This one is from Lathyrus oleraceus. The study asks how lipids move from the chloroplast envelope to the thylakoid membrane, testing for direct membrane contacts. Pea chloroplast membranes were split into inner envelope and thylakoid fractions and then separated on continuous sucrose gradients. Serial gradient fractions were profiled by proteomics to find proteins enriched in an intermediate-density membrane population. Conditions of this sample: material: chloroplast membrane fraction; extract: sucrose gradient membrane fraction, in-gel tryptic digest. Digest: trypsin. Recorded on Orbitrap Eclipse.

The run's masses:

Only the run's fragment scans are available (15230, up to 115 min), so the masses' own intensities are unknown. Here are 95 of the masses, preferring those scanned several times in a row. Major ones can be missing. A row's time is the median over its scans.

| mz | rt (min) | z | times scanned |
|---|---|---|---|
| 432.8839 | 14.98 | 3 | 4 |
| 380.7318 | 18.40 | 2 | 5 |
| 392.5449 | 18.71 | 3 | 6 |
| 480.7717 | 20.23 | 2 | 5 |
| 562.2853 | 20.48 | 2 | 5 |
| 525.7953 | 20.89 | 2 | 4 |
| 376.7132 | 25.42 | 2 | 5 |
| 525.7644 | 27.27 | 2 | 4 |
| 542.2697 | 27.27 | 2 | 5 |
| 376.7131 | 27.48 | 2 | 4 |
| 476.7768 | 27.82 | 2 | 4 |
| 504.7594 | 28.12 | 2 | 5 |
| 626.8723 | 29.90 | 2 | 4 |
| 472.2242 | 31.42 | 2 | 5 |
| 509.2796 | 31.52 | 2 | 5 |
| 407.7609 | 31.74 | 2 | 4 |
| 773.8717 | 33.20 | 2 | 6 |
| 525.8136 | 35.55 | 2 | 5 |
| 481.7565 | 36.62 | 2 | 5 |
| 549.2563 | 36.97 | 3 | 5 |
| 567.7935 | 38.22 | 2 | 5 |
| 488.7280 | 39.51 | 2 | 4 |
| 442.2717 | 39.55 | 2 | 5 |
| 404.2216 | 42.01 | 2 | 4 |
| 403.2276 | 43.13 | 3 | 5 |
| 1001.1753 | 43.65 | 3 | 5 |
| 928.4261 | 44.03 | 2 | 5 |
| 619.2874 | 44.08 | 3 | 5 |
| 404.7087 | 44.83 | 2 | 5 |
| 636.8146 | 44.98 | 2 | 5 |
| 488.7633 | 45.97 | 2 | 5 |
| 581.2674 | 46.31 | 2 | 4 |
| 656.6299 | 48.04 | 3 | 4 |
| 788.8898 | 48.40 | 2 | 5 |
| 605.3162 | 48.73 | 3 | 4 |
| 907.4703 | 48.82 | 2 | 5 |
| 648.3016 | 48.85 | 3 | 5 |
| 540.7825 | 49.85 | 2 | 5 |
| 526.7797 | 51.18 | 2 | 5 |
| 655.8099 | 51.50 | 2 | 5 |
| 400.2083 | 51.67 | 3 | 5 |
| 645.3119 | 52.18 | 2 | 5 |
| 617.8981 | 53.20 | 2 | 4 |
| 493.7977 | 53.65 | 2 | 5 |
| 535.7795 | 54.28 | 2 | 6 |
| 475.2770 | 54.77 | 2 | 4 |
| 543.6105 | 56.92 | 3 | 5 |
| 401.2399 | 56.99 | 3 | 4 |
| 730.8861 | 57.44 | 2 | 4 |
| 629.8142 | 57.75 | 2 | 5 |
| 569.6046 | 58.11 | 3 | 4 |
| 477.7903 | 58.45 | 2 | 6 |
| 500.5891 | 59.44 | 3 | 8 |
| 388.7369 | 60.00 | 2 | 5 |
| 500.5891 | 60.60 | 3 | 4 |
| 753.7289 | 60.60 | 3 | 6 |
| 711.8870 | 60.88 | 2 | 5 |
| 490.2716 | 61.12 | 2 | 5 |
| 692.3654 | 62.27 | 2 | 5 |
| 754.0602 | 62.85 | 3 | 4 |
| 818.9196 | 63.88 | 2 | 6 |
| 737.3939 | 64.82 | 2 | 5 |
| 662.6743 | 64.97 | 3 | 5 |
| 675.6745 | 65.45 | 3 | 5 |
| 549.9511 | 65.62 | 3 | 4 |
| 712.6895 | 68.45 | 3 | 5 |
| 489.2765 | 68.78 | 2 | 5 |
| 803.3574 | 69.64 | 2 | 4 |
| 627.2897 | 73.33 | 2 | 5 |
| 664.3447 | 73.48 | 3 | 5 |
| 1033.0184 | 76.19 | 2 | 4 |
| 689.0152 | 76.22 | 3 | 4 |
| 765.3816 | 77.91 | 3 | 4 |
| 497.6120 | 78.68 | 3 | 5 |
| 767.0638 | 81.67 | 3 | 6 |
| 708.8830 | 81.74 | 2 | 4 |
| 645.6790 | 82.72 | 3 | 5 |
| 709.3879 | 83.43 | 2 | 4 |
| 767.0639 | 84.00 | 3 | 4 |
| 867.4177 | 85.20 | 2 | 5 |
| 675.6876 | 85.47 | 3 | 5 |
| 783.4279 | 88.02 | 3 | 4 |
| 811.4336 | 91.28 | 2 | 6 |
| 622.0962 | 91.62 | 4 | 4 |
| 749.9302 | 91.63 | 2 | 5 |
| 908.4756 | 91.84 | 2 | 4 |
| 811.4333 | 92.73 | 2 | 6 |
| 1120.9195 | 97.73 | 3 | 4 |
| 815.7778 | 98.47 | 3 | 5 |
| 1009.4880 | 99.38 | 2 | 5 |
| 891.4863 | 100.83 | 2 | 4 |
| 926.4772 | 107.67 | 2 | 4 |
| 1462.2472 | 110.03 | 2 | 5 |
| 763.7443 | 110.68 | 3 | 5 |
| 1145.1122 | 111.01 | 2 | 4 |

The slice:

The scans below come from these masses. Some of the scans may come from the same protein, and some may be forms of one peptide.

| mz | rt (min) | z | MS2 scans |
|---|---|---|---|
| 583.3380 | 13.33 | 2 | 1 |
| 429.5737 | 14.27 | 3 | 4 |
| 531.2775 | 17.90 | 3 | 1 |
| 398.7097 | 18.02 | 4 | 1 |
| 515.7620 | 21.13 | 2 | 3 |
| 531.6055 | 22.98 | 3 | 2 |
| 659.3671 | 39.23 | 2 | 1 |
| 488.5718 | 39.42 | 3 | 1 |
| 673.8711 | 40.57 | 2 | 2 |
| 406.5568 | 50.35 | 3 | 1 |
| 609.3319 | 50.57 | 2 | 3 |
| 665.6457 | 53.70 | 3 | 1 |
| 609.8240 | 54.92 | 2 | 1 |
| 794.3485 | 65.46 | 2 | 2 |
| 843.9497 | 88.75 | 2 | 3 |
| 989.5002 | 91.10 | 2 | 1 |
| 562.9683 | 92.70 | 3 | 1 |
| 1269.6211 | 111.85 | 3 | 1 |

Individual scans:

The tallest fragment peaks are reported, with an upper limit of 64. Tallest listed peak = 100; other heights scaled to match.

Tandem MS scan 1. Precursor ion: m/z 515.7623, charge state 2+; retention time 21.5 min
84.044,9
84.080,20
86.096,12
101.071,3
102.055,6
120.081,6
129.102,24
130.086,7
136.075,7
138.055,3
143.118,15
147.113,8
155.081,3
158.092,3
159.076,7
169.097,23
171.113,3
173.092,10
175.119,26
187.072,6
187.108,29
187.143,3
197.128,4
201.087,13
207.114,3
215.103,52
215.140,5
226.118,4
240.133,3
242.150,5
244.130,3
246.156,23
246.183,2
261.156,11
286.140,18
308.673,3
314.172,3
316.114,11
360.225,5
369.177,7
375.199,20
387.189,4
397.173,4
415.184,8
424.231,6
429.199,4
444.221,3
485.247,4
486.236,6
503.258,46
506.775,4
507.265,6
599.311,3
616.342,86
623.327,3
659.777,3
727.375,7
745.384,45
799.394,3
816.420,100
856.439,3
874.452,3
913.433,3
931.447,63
ID: VDAELQEAR (0.99)
Assignments: 84.044: immonium E-H2O; 86.096: immonium L/I; 101.071: immonium Q; 102.055: immonium E; 158.092: y1-NH3+; 159.076: int. DA-CO; 173.092: int. AE-CO; 175.119: y1+; 187.072: int. DA; 187.108: a2+; 201.087: int. AE; 215.103: b2+; 242.150: int. LQ; 246.156: y2+; 286.140: b3+; 308.673: y5++; 314.172: int. AEL; 316.114: int. DAE; 375.199: y3+; 387.189: a4+; 397.173: b4-H2O+; 415.184: b4+; 429.199: int. DAEL; 485.247: y4-H2O+; 486.236: y4-NH3+; 503.258: y4+; 599.311: y5-NH3+; 616.342: y5+; 727.375: y6-H2O+; 745.384: y6+; 799.394: y7-NH3+; 816.420: y7+; 913.433: y8-H2O+; 931.447: y8+

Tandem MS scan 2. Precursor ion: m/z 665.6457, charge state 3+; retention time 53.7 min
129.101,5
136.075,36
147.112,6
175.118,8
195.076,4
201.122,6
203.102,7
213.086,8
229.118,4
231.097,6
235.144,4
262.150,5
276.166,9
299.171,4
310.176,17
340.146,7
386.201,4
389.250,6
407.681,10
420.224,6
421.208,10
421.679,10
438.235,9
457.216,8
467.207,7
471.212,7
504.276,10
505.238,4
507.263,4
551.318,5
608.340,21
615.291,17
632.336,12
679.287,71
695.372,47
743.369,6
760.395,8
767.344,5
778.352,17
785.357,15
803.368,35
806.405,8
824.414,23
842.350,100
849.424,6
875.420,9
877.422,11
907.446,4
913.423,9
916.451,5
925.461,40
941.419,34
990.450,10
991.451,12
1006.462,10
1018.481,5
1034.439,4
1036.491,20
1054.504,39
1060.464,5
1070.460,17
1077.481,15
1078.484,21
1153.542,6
ID: M[Oxidation]RYPDYVETESGLQYK (0.99)
Assignments: 129.101: y1-H2O+; 136.075: immonium Y; 147.112: y1+; 201.122: int. VE-CO; 203.102: int. ET-CO; 213.086: int. PD; 229.118: int. VE; 231.097: int. ET; 276.166: y4++; 299.171: int. GLQ; 310.176: y2+; 340.146: b5++; 386.201: int. SGLQ; 420.224: y3-H2O+; 421.208: y3-NH3+; 421.679: b6++; 438.235: y3+; 467.207: b3+; 471.212: b7++; 551.318: y4+; 608.340: y5+; 615.291: b5-CH4SO+; 679.287: b5+; 695.372: y6+; 778.352: b6-CH4SO+; 806.405: y7-H2O+; 824.414: y7+; 842.350: b6+; 877.422: b7-CH4SO+; 907.446: y8-H2O+; 913.423: a7+; 925.461: y8+; 941.419: b7+; 1006.462: b8-CH4SO+; 1036.491: y9-H2O+; 1054.504: y9+; 1070.460: b8+

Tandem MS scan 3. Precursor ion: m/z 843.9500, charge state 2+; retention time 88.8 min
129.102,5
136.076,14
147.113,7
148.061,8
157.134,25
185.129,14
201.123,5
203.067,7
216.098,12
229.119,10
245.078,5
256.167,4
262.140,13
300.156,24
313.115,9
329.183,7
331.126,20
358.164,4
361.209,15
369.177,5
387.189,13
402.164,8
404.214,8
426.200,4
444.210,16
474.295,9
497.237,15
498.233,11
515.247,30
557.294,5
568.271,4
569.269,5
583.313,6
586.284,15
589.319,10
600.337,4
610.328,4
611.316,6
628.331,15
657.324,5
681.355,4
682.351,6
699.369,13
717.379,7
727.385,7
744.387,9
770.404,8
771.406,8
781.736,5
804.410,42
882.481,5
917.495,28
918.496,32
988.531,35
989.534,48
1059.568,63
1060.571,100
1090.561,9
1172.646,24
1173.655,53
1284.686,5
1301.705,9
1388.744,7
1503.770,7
ID: ALDSQIAALSQDIVN[Deamidated]K (0.99)
Assignments: 129.102: y1-H2O+; 147.113: y1+; 157.134: a2+; 185.129: b2+; 201.123: int. LS; 203.067: int. DS; 216.098: int. SQ; 229.119: int. LD; 256.167: int. IAA; 262.140: y2+; 300.156: b3+; 313.115: int. DSQ-H2O; 329.183: int. SQI; 331.126: int. DSQ; 361.209: y3+; 369.177: b4-H2O+; 387.189: b4+; 444.210: int. LDSQ; 474.295: y4+; 497.237: b5-H2O+; 515.247: b5+; 589.319: y5+; 600.337: a6+; 628.331: b6+; 681.355: b7-H2O+; 699.369: b7+; 717.379: y6+; 770.404: b8+; 804.410: y7+; 917.495: y8+; 918.496: y8+ 13C; 988.531: y9+; 1059.568: y10+; 1172.646: y11+

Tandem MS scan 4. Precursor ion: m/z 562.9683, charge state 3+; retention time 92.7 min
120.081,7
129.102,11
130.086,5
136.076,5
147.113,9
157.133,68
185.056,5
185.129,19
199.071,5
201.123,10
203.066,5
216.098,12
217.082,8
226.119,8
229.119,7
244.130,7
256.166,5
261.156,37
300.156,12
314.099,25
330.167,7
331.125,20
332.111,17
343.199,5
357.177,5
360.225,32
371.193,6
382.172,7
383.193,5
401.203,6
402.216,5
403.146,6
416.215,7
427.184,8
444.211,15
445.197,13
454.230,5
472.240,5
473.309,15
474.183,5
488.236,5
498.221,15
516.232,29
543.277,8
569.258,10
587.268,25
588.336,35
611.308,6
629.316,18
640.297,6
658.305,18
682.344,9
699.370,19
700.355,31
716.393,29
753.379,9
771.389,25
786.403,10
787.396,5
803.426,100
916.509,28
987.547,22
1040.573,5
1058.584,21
Same neutral mass as scan 3, at another charge, but 4 min later. A modification may sit on another residue here, which would move the fragments between the two sites. The peaks in common include scan 3's b2+, b3+ and y1+.
ID: ALDSQ[Deamidated]IAALSQDIVNK (0.98)
Assignments: 129.102: y1-H2O+; 130.086: y1-NH3+; 147.113: y1+; 157.133: a2+; 185.056: int. DS-H2O; 185.129: b2+; 199.071: int. SQ[Deamidated]-H2O; 201.123: int. LS; 203.066: int. DS; 216.098: int. SQ; 217.082: int. SQ[Deamidated]; 229.119: int. LD; 244.130: y2-NH3+; 256.166: int. IAA; 261.156: y2+; 300.156: b3+; 314.099: int. DSQ[Deamidated]-H2O; 330.167: int. SQ[Deamidated]I; 331.125: int. SQD; 332.111: int. DSQ[Deamidated]; 343.199: y3-NH3+; 357.177: int. QDI; 360.225: y3+; 401.203: int. SQ[Deamidated]IA; 402.216: y7++; 444.211: int. LSQD; 445.197: int. LDSQ[Deamidated]; 473.309: y4+; 488.236: a5+; 498.221: b5-H2O+; 516.232: b5+; 588.336: y5+; 611.308: b6-H2O+; 629.316: b6+; 682.344: b7-H2O+; 699.370: y6-NH3+; 700.355: b7+; 716.393: y6+; 753.379: b8-H2O+; 771.389: b8+; 786.403: y7-NH3+; 803.426: y7+; 916.509: y8+; 987.547: y9+; 1040.573: y10-H2O+; 1058.584: y10+

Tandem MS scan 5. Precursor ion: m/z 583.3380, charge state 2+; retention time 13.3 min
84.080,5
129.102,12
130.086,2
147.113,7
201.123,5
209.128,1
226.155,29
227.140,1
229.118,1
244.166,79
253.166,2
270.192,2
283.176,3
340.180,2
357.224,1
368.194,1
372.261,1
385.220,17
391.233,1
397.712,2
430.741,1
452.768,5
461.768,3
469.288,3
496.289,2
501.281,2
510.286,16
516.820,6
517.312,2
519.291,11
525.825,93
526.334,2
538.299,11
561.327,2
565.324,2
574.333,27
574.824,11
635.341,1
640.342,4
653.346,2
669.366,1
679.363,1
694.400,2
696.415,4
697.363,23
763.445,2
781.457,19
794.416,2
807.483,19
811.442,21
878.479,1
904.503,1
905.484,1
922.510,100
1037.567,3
ID: DLRPGTGPKPK (0.99)
Assignments: 84.080: immonium K-NH3; 129.102: y1-H2O+; 130.086: y1-NH3+; 147.113: y1+; 201.123: a2+; 226.155: y2-H2O+; 227.140: y2-NH3+; 229.118: b2+; 244.166: y2+; 270.192: int. LR; 283.176: int. GPK; 340.180: b7-H2O++; 357.224: a3+; 368.194: b3-NH3+; 372.261: y3+; 385.220: b3+; 391.233: y8++; 397.712: b8++; 469.288: y9++; 501.281: b10-H2O++; 510.286: b10++; 516.820: y10-H2O++; 517.312: y10-NH3++; 525.825: y10++; 526.334: y5+; 538.299: int. PGTGPK; 574.333: precursor-H2O++; 574.824: precursor-NH3++; 640.342: b6+; 669.366: a7+; 697.363: b7+; 763.445: y8-H2O+; 781.457: y8+; 794.416: b8+; 904.503: b9-H2O+; 905.484: b9-NH3+; 922.510: b9+

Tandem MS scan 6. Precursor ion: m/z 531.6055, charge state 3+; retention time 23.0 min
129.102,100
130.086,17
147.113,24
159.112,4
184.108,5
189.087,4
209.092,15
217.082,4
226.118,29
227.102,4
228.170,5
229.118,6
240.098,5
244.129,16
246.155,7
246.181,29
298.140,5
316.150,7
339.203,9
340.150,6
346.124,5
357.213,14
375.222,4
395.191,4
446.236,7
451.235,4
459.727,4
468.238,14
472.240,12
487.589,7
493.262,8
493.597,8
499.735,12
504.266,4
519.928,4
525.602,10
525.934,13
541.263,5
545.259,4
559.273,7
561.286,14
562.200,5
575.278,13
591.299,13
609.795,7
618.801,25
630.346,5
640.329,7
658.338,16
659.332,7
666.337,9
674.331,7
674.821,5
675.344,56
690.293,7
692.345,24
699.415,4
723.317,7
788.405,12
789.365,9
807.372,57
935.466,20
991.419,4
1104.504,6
ID: DKLN[Deamidated]SVKDTSEEVK (0.99)
Assignments: 129.102: y1-H2O+; 130.086: y1-NH3+; 147.113: y1+; 189.087: int. TS; 217.082: int. DT; 226.118: b2-H2O+; 227.102: b2-NH3+; 228.170: y2-H2O+; 229.118: int. LN[Deamidated]; 244.129: b2+; 246.181: y2+; 298.140: int. LN[Deamidated]S-H2O; 316.150: int. LN[Deamidated]S; 339.203: b3-H2O+; 346.124: int. SEE; 357.213: b3+; 375.222: y3+; 451.235: b8++; 459.727: y8-NH3++; 468.238: y8++; 472.240: b4+; 493.262: y13+++; 493.597: y13+++ 13C; 504.266: y4+; 525.602: precursor-H2O+++; 525.934: precursor-NH3+++; 541.263: b5-H2O+; 559.273: b5+; 561.286: y10++; 591.299: y5+; 609.795: b11++; 618.801: y11++; 630.346: a6+; 640.329: b6-H2O+; 658.338: b6+; 666.337: y12-H2O++; 674.331: y6-H2O+; 675.344: y12++; 692.345: y6+; 789.365: y7-H2O+; 807.372: y7+; 935.466: y8+

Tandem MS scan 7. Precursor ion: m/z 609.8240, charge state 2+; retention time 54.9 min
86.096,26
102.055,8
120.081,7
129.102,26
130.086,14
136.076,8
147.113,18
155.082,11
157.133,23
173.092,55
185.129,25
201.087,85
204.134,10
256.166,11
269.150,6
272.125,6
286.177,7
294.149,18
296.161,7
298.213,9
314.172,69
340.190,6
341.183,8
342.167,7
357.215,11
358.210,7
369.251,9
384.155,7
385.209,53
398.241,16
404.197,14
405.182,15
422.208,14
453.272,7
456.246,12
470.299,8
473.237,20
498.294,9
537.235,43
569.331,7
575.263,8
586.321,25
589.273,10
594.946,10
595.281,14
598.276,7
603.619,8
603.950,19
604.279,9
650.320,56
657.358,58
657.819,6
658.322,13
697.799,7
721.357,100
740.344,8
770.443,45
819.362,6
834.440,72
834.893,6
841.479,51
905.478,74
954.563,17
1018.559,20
ID: AEIALALN[Deamidated]QM[Oxidation]K (0.99)
Assignments: 86.096: immonium L/I; 102.055: immonium E; 129.102: y1-H2O+; 130.086: y1-NH3+; 147.113: y1+; 157.133: int. IA-CO; 173.092: a2+; 185.129: int. IA; 201.087: b2+; 256.166: int. ALA; 286.177: a3+; 294.149: y2+; 296.161: b3-H2O+; 298.213: int. IAL; 314.172: b3+; 357.215: a4+; 358.210: y3-CH4SO+; 369.251: int. IALA; 385.209: b4+; 404.197: y3-H2O+; 405.182: y3-NH3+; 422.208: y3+; 470.299: a5+; 473.237: y4-CH4SO+; 498.294: b5+; 537.235: y4+; 569.331: b6+; 586.321: y5-CH4SO+; 650.320: y5+; 657.358: y6-CH4SO+; 721.357: y6+; 770.443: y7-CH4SO+; 834.440: y7+; 841.479: y8-CH4SO+; 905.478: y8+; 954.563: y9-CH4SO+; 1018.559: y9+

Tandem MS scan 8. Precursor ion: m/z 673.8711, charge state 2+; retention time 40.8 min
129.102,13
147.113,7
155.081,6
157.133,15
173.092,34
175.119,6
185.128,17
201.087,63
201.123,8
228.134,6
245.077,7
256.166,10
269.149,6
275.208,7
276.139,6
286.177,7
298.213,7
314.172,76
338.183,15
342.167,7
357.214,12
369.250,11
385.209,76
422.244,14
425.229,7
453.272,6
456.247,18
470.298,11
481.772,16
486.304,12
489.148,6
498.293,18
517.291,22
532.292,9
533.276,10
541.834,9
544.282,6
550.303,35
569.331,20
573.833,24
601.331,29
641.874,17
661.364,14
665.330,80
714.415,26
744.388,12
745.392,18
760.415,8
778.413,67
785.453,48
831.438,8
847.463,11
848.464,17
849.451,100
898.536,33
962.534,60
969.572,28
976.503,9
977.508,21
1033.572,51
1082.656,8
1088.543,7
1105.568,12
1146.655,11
Compared with scan 7, this peptide measures about 128.09 Da heavier. The peaks in common include scan 7's b2+, b3+, b4+, b5+, b6+ and y1+. Shifted by that mass: that scan's y2+ to 422.244 (y3+ here), y3+ to 550.303 (y4+ here), y4+ to 665.330 (y5+ here), y5+ to 778.413 (y6+ here), y6+ to 849.451 (y7+ here).
ID: AEIALALN[Deamidated]QM[Oxidation]KK (0.99)
Assignments: 129.102: y1-H2O+; 147.113: y1+; 157.133: int. IA-CO; 173.092: a2+; 185.128: int. IA; 201.087: b2+; 256.166: int. ALA; 275.208: y2+; 276.139: int. M[Oxidation]K; 286.177: a3+; 298.213: int. IAL; 314.172: b3+; 357.214: a4+; 369.250: int. IALA; 385.209: b4+; 422.244: y3+; 425.229: y7++; 470.298: a5+; 481.772: y8++; 486.304: y4-CH4SO+; 498.293: b5+; 517.291: y9++; 532.292: y4-H2O+; 533.276: y4-NH3+; 541.834: y10-CH4SO++; 550.303: y4+; 569.331: b6+; 573.833: y10++; 601.331: y5-CH4SO+; 641.874: precursor-CH4SO++; 665.330: y5+; 714.415: y6-CH4SO+; 778.413: y6+; 785.453: y7-CH4SO+; 849.451: y7+; 898.536: y8-CH4SO+; 962.534: y8+; 969.572: y9-CH4SO+; 1033.572: y9+; 1082.656: y10-CH4SO+; 1146.655: y10+

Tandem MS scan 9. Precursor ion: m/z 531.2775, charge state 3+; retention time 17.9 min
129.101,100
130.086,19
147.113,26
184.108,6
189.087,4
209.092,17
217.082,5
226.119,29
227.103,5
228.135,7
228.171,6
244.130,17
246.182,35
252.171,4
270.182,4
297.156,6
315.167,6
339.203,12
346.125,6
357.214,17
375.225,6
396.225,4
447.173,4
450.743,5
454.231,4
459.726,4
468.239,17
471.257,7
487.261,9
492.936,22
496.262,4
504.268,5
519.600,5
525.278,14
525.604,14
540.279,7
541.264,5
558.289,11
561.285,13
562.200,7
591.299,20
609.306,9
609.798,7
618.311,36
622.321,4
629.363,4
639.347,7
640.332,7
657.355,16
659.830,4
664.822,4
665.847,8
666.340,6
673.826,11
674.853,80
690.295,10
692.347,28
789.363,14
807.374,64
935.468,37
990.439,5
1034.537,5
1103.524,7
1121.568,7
Against scan 6, this peptide measures about 0.98 Da lighter. Shared peaks include that scan's y3+, y4+, y5+, y6+, y7+, y8+, y8++ and y10++. Moved by the same mass, divided by the ion's charge: scan 6's b4+ to 471.257, b5+ to 558.289, b6+ to 657.355, b8++ to 450.743, b11++ to 609.306.
ID: DKLNSVKDTSEEVK (0.99)
Assignments: 129.101: y1-H2O+; 130.086: y1-NH3+; 147.113: y1+; 189.087: int. TS; 217.082: int. DT; 226.119: b2-H2O+; 227.103: b2-NH3+; 228.135: int. LN; 228.171: y2-H2O+; 244.130: b2+; 246.182: y2+; 297.156: int. LNS-H2O; 315.167: int. LNS; 339.203: b3-H2O+; 346.125: int. SEE; 357.214: b3+; 375.225: y3+; 447.173: int. TSEE; 450.743: b8++; 454.231: b4-NH3+; 459.726: y8-NH3++; 468.239: y8++; 471.257: b4+; 492.936: y13+++; 504.268: y4+; 525.278: precursor-H2O+++; 525.604: precursor-NH3+++; 540.279: b5-H2O+; 541.264: b5-NH3+; 558.289: b5+; 561.285: y10++; 591.299: y5+; 609.306: b11++; 609.798: y11-NH3++; 618.311: y11++; 629.363: a6+; 639.347: b6-H2O+; 640.332: b6-NH3+; 657.355: b6+; 664.822: b12-H2O++; 665.847: y12-H2O++; 666.340: y12-NH3++; 673.826: b12++; 674.853: y12++; 692.347: y6+; 789.363: y7-H2O+; 807.374: y7+; 935.468: y8+; 1034.537: y9+; 1121.568: y10+

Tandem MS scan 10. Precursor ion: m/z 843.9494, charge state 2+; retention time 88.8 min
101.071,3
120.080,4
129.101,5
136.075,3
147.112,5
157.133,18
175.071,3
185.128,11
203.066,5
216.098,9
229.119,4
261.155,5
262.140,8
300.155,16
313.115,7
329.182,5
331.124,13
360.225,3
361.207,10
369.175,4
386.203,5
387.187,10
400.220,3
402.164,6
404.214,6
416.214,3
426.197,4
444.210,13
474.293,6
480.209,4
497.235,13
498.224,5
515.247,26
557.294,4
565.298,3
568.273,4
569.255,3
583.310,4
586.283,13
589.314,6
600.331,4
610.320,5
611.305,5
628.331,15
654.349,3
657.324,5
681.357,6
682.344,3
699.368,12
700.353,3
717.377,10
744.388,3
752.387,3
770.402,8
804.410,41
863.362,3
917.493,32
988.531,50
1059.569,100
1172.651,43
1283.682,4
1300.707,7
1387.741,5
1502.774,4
Same neutral mass as scan 4, in a different charge state, but 4 min earlier. A modification may sit on another residue here, which would move the fragments between the two sites. Recurring here: that scan's b2+, b3+ and y1+.
ID: ALDSQIAALSQDIVN[Deamidated]K (0.98)
Assignments: 101.071: immonium Q; 129.101: y1-H2O+; 147.112: y1+; 157.133: a2+; 175.071: int. DS-CO; 185.128: b2+; 203.066: int. DS; 216.098: int. SQ; 229.119: int. LD; 262.140: y2+; 300.155: b3+; 313.115: int. DSQ-H2O; 329.182: int. SQI; 331.124: int. DSQ; 361.207: y3+; 369.175: b4-H2O+; 387.187: b4+; 400.220: int. SQIA; 444.210: int. LDSQ; 474.293: y4+; 497.235: b5-H2O+; 498.224: b5-NH3+; 515.247: b5+; 589.314: y5+; 600.331: a6+; 610.320: b6-H2O+; 611.305: b6-NH3+; 628.331: b6+; 681.357: b7-H2O+; 682.344: b7-NH3+; 699.368: b7+; 700.353: y6-NH3+; 717.377: y6+; 752.387: b8-H2O+; 770.402: b8+; 804.410: y7+; 917.493: y8+; 988.531: y9+; 1059.569: y10+; 1172.651: y11+; 1283.682: y12-NH3+; 1300.707: y12+; 1387.741: y13+; 1502.774: y14+

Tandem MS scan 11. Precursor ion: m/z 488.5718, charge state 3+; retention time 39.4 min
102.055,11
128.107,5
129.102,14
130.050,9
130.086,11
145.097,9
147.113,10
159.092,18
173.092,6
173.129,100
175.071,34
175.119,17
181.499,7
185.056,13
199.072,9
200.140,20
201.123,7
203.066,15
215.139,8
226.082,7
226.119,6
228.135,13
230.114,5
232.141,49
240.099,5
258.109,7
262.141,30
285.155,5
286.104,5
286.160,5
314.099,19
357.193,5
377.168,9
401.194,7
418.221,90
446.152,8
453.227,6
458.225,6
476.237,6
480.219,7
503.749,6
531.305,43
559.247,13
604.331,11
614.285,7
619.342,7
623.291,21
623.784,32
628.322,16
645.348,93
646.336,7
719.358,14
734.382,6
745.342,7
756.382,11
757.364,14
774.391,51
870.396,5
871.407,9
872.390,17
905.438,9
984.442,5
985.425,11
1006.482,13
ID: SIQETWDKVDDK (0.99)
Assignments: 102.055: immonium E; 129.102: y1-H2O+; 130.086: y1-NH3+; 147.113: y1+; 159.092: immonium W; 173.129: a2+; 201.123: b2+; 262.141: y2+; 377.168: y3+; 453.227: y7++; 458.225: b4+; 476.237: y4+; 503.749: y8++; 604.331: y5+; 623.291: y10-H2O++; 623.784: y10-NH3++; 719.358: y6+; 905.438: y7+; 1006.482: y8+
Probably co-isolated: DSENLWGR (2+, m/z 488.73): 175.119: y1+; 203.066: b2+; 232.141: y2+; 418.221: y3+; 446.152: b4+; 531.305: y4+; 645.348: y5+; 774.391: y6+

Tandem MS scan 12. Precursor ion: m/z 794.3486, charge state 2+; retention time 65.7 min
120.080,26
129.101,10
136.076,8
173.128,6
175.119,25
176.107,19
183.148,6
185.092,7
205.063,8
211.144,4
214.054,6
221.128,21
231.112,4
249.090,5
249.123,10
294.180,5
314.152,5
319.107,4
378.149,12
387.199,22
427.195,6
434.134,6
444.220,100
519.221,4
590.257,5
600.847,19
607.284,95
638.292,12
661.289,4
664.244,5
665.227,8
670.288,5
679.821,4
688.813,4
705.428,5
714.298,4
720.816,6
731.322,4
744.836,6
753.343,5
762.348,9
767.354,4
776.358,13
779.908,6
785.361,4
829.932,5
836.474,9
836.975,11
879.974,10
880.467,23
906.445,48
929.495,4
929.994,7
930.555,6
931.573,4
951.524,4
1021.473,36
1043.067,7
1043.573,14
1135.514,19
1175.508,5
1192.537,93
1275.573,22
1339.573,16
ID: FTM[Oxidation]GNDLWYGPDR (0.99)
Assignments: 120.080: immonium F; 136.076: immonium Y; 175.119: y1+; 205.063: int. M[Oxidation]G; 221.128: a2+; 231.112: b2-H2O+; 249.090: int. TM[Oxidation]; 249.123: b2+; 319.107: int. M[Oxidation]GN; 378.149: b3-H2O+; 387.199: y3+; 427.195: y4-NH3+; 434.134: int. M[Oxidation]GND; 444.220: y4+; 590.257: y5-NH3+; 607.284: y5+; 638.292: y11-CH4SO++; 661.289: y11-H2O++; 664.244: b6-H2O+; 665.227: b6-NH3+; 670.288: y11++; 688.813: y12-CH4SO++; 720.816: y12++; 762.348: precursor-CH4SO++; 906.445: y7+; 1021.473: y8+; 1135.514: y9+; 1175.508: y10-NH3+; 1192.537: y10+; 1275.573: y11-CH4SO+; 1339.573: y11+

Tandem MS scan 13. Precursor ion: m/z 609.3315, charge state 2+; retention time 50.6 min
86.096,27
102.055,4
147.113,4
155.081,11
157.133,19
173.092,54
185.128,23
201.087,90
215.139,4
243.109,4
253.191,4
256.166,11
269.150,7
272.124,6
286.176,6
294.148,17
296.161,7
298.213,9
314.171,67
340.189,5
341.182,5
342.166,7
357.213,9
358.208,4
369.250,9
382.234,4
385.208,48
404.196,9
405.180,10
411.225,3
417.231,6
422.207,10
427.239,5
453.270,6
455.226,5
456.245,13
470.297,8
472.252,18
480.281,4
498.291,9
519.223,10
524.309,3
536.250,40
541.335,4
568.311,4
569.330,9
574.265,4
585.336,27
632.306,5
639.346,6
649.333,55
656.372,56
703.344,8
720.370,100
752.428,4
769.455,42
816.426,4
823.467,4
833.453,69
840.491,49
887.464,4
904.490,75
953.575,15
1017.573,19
Compared with scan 7, the neutral mass is about 0.98 Da lighter. The peaks in common include that scan's b2+, b3+, b4+, b5+, b6+, y1+, y2+ and y3+. Moved by the same mass: that scan's y4+ to 536.250, y5+ to 649.333, y6+ to 720.370, y7+ to 833.453, y8+ to 904.490.
ID: AEIALALNQM[Oxidation]K (0.99)
Assignments: 86.096: immonium L/I; 102.055: immonium E; 147.113: y1+; 157.133: int. IA-CO; 173.092: a2+; 185.128: int. IA; 201.087: b2+; 243.109: int. NQ; 256.166: int. ALA; 286.176: a3+; 294.148: y2+; 296.161: b3-H2O+; 298.213: int. IAL; 314.171: b3+; 357.213: a4+; 358.208: y3-CH4SO+; 369.250: int. IALA; 385.208: b4+; 404.196: y3-H2O+; 405.180: y3-NH3+; 417.231: y7++; 422.207: y3+; 470.297: a5+; 472.252: y4-CH4SO+; 480.281: b5-H2O+; 498.291: b5+; 519.223: y4-NH3+; 536.250: y4+; 541.335: a6+; 569.330: b6+; 585.336: y5-CH4SO+; 632.306: y5-NH3+; 649.333: y5+; 656.372: y6-CH4SO+; 703.344: y6-NH3+; 720.370: y6+; 769.455: y7-CH4SO+; 816.426: y7-NH3+; 833.453: y7+; 840.491: y8-CH4SO+; 887.464: y8-NH3+; 904.490: y8+; 953.575: y9-CH4SO+; 1017.573: y9+

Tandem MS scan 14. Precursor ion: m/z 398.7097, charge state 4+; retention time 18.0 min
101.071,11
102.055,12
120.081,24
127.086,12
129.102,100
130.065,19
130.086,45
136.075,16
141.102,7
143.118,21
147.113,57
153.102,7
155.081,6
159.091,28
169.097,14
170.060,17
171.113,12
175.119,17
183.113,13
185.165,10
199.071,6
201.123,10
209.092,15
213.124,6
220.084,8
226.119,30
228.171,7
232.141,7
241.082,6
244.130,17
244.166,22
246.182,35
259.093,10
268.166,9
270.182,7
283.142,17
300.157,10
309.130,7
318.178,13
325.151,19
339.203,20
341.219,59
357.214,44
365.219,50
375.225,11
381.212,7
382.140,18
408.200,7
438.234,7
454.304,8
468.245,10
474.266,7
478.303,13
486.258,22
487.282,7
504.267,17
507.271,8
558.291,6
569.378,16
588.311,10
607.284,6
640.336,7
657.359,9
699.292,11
The same neutral mass as scan 9, at another charge and at about the same time. Shared peaks include that scan's b2+, b3+, b5+, b6+, y1+, y2+, y3+ and y4+.
ID: DKLNSVKDTSEEVK (0.99)
Assignments: 102.055: immonium E; 129.102: y1-H2O+; 130.086: y1-NH3+; 147.113: y1+; 226.119: b2-H2O+; 228.171: y2-H2O+; 244.130: b2+; 246.182: y2+; 339.203: b3-H2O+; 357.214: b3+; 375.225: y3+; 486.258: y4-H2O+; 504.267: y4+; 558.291: b5+; 640.336: b6-NH3+; 657.359: b6+

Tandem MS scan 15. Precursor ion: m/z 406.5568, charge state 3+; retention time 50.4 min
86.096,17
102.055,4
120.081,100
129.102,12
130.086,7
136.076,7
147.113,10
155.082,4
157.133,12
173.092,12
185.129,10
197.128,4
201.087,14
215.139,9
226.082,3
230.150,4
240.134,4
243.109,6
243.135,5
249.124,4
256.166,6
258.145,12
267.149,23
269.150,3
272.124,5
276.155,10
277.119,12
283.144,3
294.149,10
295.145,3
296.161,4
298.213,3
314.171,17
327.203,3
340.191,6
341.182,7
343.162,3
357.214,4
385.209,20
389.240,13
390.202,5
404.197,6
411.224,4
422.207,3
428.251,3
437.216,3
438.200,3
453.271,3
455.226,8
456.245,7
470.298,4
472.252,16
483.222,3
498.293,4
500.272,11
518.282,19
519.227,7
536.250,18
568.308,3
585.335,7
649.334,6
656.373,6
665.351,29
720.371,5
The same neutral mass as scan 13, in a different charge state and at about the same time. Shared peaks include scan 13's b4+, b5+, y1+, y2+, y3+, y4+, y5+ and y6+.
ID: AEIALALNQM[Oxidation]K (0.99)
Assignments: 86.096: immonium L/I; 102.055: immonium E; 129.102: y1-H2O+; 130.086: y1-NH3+; 147.113: y1+; 173.092: a2+; 201.087: b2+; 230.150: y2-CH4SO+; 256.166: int. ALA; 277.119: y2-NH3+; 294.149: y2+; 296.161: b3-H2O+; 298.213: int. IAL; 314.171: b3+; 357.214: a4+; 385.209: b4+; 404.197: y3-H2O+; 422.207: y3+; 470.298: a5+; 472.252: y4-CH4SO+; 498.293: b5+; 519.227: y4-NH3+; 536.250: y4+; 585.335: y5-CH4SO+; 649.334: y5+; 656.373: y6-CH4SO+; 720.371: y6+

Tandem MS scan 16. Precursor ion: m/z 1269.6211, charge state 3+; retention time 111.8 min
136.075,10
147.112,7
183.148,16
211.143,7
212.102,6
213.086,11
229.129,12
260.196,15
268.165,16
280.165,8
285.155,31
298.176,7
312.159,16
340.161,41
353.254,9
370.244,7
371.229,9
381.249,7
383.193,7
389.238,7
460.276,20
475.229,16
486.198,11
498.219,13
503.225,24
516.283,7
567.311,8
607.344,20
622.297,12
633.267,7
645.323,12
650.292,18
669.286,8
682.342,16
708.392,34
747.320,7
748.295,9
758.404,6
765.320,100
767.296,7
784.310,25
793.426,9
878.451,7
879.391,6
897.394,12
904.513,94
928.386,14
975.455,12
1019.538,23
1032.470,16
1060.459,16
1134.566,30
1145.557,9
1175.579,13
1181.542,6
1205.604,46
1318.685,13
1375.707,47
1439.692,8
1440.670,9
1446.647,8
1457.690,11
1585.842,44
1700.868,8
ID: INGLPDVGEGNDLYPGGQYFDPLGLADDPVTFAELK (0.90)
Assignments: 136.075: immonium Y; 147.112: y1+; 183.148: int. LP-CO; 211.143: int. LP; 212.102: int. PGG; 213.086: int. PD; 260.196: y2+; 268.165: int. GLP; 280.165: int. PVT-H2O; 285.155: b3+; 298.176: int. PVT; 340.161: int. PGGQ; 371.229: y3-H2O+; 381.249: int. PLGL; 383.193: int. GLPD; 389.238: y3+; 460.276: y4+; 498.219: int. PDVGE; 503.225: int. PGGQY; 516.283: int. PVTFA; 567.311: int. PLGLAD; 607.344: y5+; 645.323: int. PVTFAE; 650.292: int. PGGQYF; 708.392: y6+; 793.426: y15++; 904.513: y8+; 1019.538: y9+; 1134.566: y10+; 1175.579: y22++; 1181.542: b12+; 1205.604: y11+; 1318.685: y12+; 1375.707: y13+; 1440.670: b14-NH3+; 1457.690: b14+; 1585.842: y15+; 1700.868: y16+

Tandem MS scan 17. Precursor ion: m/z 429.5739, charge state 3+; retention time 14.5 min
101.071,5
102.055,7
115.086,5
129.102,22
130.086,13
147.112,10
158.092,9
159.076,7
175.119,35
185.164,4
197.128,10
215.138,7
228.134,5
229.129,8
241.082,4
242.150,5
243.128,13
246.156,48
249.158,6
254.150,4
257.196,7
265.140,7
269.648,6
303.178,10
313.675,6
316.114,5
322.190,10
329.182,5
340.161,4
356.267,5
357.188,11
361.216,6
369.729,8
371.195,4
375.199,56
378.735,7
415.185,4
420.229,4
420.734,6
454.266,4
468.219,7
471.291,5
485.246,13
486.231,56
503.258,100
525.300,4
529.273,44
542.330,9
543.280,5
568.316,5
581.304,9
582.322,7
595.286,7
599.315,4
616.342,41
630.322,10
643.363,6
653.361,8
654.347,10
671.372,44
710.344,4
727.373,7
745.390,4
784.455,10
Compared with scan 1, this peptide measures about 256.19 Da heavier. The peaks in common include that scan's y1+, y2+, y3+, y4+, y5+ and y6+. Shifted by that mass: that scan's b2+ to 471.291 (b4+ here), b3+ to 542.330 (b5+ here), b4+ to 671.372 (b6+ here).
ID: KKVDAELQEAR (0.99)
Assignments: 101.071: immonium Q; 102.055: immonium E; 129.102: b2++; 158.092: y1-NH3+; 175.119: y1+; 229.129: y2-NH3+; 242.150: int. LQ; 243.128: y4-H2O++; 246.156: y2+; 257.196: b2+; 316.114: int. DAE; 356.267: b3+; 357.188: y3-H2O+; 371.195: int. ELQ; 375.199: y3+; 415.185: int. VDAE; 454.266: b4-NH3+; 471.291: b4+; 485.246: y4-H2O+; 486.231: y4-NH3+; 503.258: y4+; 525.300: b5-NH3+; 542.330: b5+; 599.315: y5-NH3+; 616.342: y5+; 653.361: b6-H2O+; 654.347: b6-NH3+; 671.372: b6+; 727.373: y6-H2O+; 745.390: y6+; 784.455: b7+

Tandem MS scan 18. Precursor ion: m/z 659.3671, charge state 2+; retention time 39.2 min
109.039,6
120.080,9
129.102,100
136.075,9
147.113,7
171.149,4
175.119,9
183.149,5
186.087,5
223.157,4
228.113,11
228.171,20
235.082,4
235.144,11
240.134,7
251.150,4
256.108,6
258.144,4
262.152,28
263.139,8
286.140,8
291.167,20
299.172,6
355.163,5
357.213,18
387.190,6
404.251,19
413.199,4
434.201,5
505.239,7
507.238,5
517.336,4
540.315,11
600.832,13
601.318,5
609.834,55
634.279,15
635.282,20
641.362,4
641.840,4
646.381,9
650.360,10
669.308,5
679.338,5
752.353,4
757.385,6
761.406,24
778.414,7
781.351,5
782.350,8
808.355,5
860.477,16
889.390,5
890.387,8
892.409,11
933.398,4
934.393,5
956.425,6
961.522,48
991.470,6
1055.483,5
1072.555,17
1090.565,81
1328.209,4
ID: VKETVN[Deamidated]EIIGSK (0.99)
Assignments: 129.102: y1-H2O+; 147.113: y1+; 228.171: b2+; 240.134: int. KE-H2O; 258.144: int. KE; 291.167: y3+; 357.213: b3+; 404.251: y4+; 517.336: y5+; 600.832: y11-H2O++; 601.318: y11-NH3++; 609.834: y11++; 646.381: y6+; 650.360: precursor-H2O++; 761.406: y7+; 860.477: y8+; 961.522: y9+; 1072.555: y10-H2O+; 1090.565: y10+

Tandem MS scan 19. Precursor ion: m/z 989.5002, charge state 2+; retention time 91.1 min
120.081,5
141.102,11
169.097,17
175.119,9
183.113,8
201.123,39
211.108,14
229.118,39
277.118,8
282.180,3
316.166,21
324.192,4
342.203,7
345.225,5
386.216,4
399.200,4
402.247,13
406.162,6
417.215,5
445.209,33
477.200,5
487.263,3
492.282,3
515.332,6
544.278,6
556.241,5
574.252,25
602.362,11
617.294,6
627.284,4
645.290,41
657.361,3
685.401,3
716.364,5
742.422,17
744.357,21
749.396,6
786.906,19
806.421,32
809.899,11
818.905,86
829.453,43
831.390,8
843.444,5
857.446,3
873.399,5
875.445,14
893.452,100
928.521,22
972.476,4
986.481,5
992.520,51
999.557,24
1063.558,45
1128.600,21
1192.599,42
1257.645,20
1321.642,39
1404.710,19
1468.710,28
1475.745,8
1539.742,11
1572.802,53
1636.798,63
ID: EVIPAFEEAVSGM[Oxidation]SLGGIR (0.99)
Assignments: 120.081: immonium F; 141.102: int. PA-CO; 169.097: int. PA; 175.119: y1+; 201.123: a2+; 211.108: b2-H2O+; 229.118: b2+; 277.118: int. FE; 282.180: int. IPA; 316.166: int. PAF; 324.192: b3-H2O+; 342.203: b3+; 345.225: y3+; 402.247: y4+; 406.162: int. FEE; 445.209: int. PAFE; 477.200: int. AFEE; 492.282: b5-H2O+; 515.332: y5+; 574.252: int. PAFEE; 602.362: y6+; 645.290: int. PAFEEA; 657.361: b6+; 685.401: y7-CH4SO+; 742.422: y8-CH4SO+; 749.396: y7+; 786.906: y16-CH4SO++; 806.421: y8+; 809.899: y16-H2O++; 818.905: y16++; 829.453: y9-CH4SO+; 843.444: y17-CH4SO++; 875.445: y17++; 893.452: y9+; 928.521: y10-CH4SO+; 986.481: b9+; 992.520: y10+; 999.557: y11-CH4SO+; 1063.558: y11+; 1128.600: y12-CH4SO+; 1192.599: y12+; 1257.645: y13-CH4SO+; 1321.642: y13+; 1404.710: y14-CH4SO+; 1468.710: y14+; 1475.745: y15-CH4SO+; 1539.742: y15+; 1572.802: y16-CH4SO+; 1636.798: y16+

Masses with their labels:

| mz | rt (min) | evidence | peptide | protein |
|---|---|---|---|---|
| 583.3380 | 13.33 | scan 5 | DLRPGTGPKPK | peptidylprolyl isomerase (A0A9D4Y465) |
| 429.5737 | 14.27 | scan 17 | KKVDAELQEAR | ATP synthase subunit b', chloroplastic (A0A9D5B718) |
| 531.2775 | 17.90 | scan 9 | DKLNSVKDTSEEVK | ATP synthase subunit b', chloroplastic (A0A9D5B718) |
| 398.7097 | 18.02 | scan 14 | DKLNSVKDTSEEVK | ATP synthase subunit b', chloroplastic (A0A9D5B718) |
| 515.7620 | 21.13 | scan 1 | VDAELQEAR | ATP synthase subunit b', chloroplastic (A0A9D5B718) |
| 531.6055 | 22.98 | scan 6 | DKLN[Deamidated]SVKDTSEEVK | ATP synthase subunit b', chloroplastic (A0A9D5B718) |
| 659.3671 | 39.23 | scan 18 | VKETVN[Deamidated]EIIGSK | Cyanobacterial aminoacyl-tRNA synthetase CAAD domain-containing protein (A0A9D4XJG1) |
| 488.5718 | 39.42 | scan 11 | SIQETWDKVDDK | Cyanobacterial aminoacyl-tRNA synthetase CAAD domain-containing protein (A0A9D4XJG1) |
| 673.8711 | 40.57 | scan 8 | AEIALALN[Deamidated]QM[Oxidation]KK | ATP synthase subunit b', chloroplastic (A0A9D5B718) |
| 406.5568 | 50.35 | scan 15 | AEIALALNQM[Oxidation]K | ATP synthase subunit b', chloroplastic (A0A9D5B718) |
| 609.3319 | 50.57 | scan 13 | AEIALALNQM[Oxidation]K | ATP synthase subunit b', chloroplastic (A0A9D5B718) |
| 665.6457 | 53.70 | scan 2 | M[Oxidation]RYPDYVETESGLQYK | peptidylprolyl isomerase (A0A9D4Y465) |
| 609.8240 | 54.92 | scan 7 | AEIALALN[Deamidated]QM[Oxidation]K | ATP synthase subunit b', chloroplastic (A0A9D5B718) |
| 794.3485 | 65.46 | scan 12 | FTM[Oxidation]GNDLWYGPDR | Lhcb3*1 |
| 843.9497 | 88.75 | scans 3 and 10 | ALDSQIAALSQDIVN[Deamidated]K | ATP synthase subunit b', chloroplastic (A0A9D5B718) |
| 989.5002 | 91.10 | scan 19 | EVIPAFEEAVSGM[Oxidation]SLGGIR | peptidylprolyl isomerase (A0A9D4Y465) |
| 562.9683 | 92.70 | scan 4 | ALDSQ[Deamidated]IAALSQDIVNK | ATP synthase subunit b', chloroplastic (A0A9D5B718) |
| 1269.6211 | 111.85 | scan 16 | INGLPDVGEGNDLYPGGQYFDPLGLADDPVTFAELK | Lhcb3*1 |

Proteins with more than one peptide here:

- Scans 1, 3, 4, 6, 7, 8, 9, 10, 13, 14, 15 and 17: 6 peptides of ATP synthase subunit b', chloroplastic (KIW84_020201, A0A9D5B718). These scans cover residues 171-184, 199-210, 225-235 and 248-263 of its 268 residues.
- Scans 2, 5 and 19: 3 peptides of peptidylprolyl isomerase (KIW84_036278, A0A9D4Y465). These scans cover residues 83-109 and 157-175 of its 232 residues.
- Scans 11 and 18: 2 peptides of Cyanobacterial aminoacyl-tRNA synthetase CAAD domain-containing protein (KIW84_045588, A0A9D4XJG1). These scans cover residues 82-93 and 156-167 of its 167 residues.
- Scans 12 and 16: 2 peptides of Chlorophyll a-b binding protein, chloroplastic (Lhcb3*1, Q04918). These scans cover residues 40-52 and 175-210 of its 265 residues.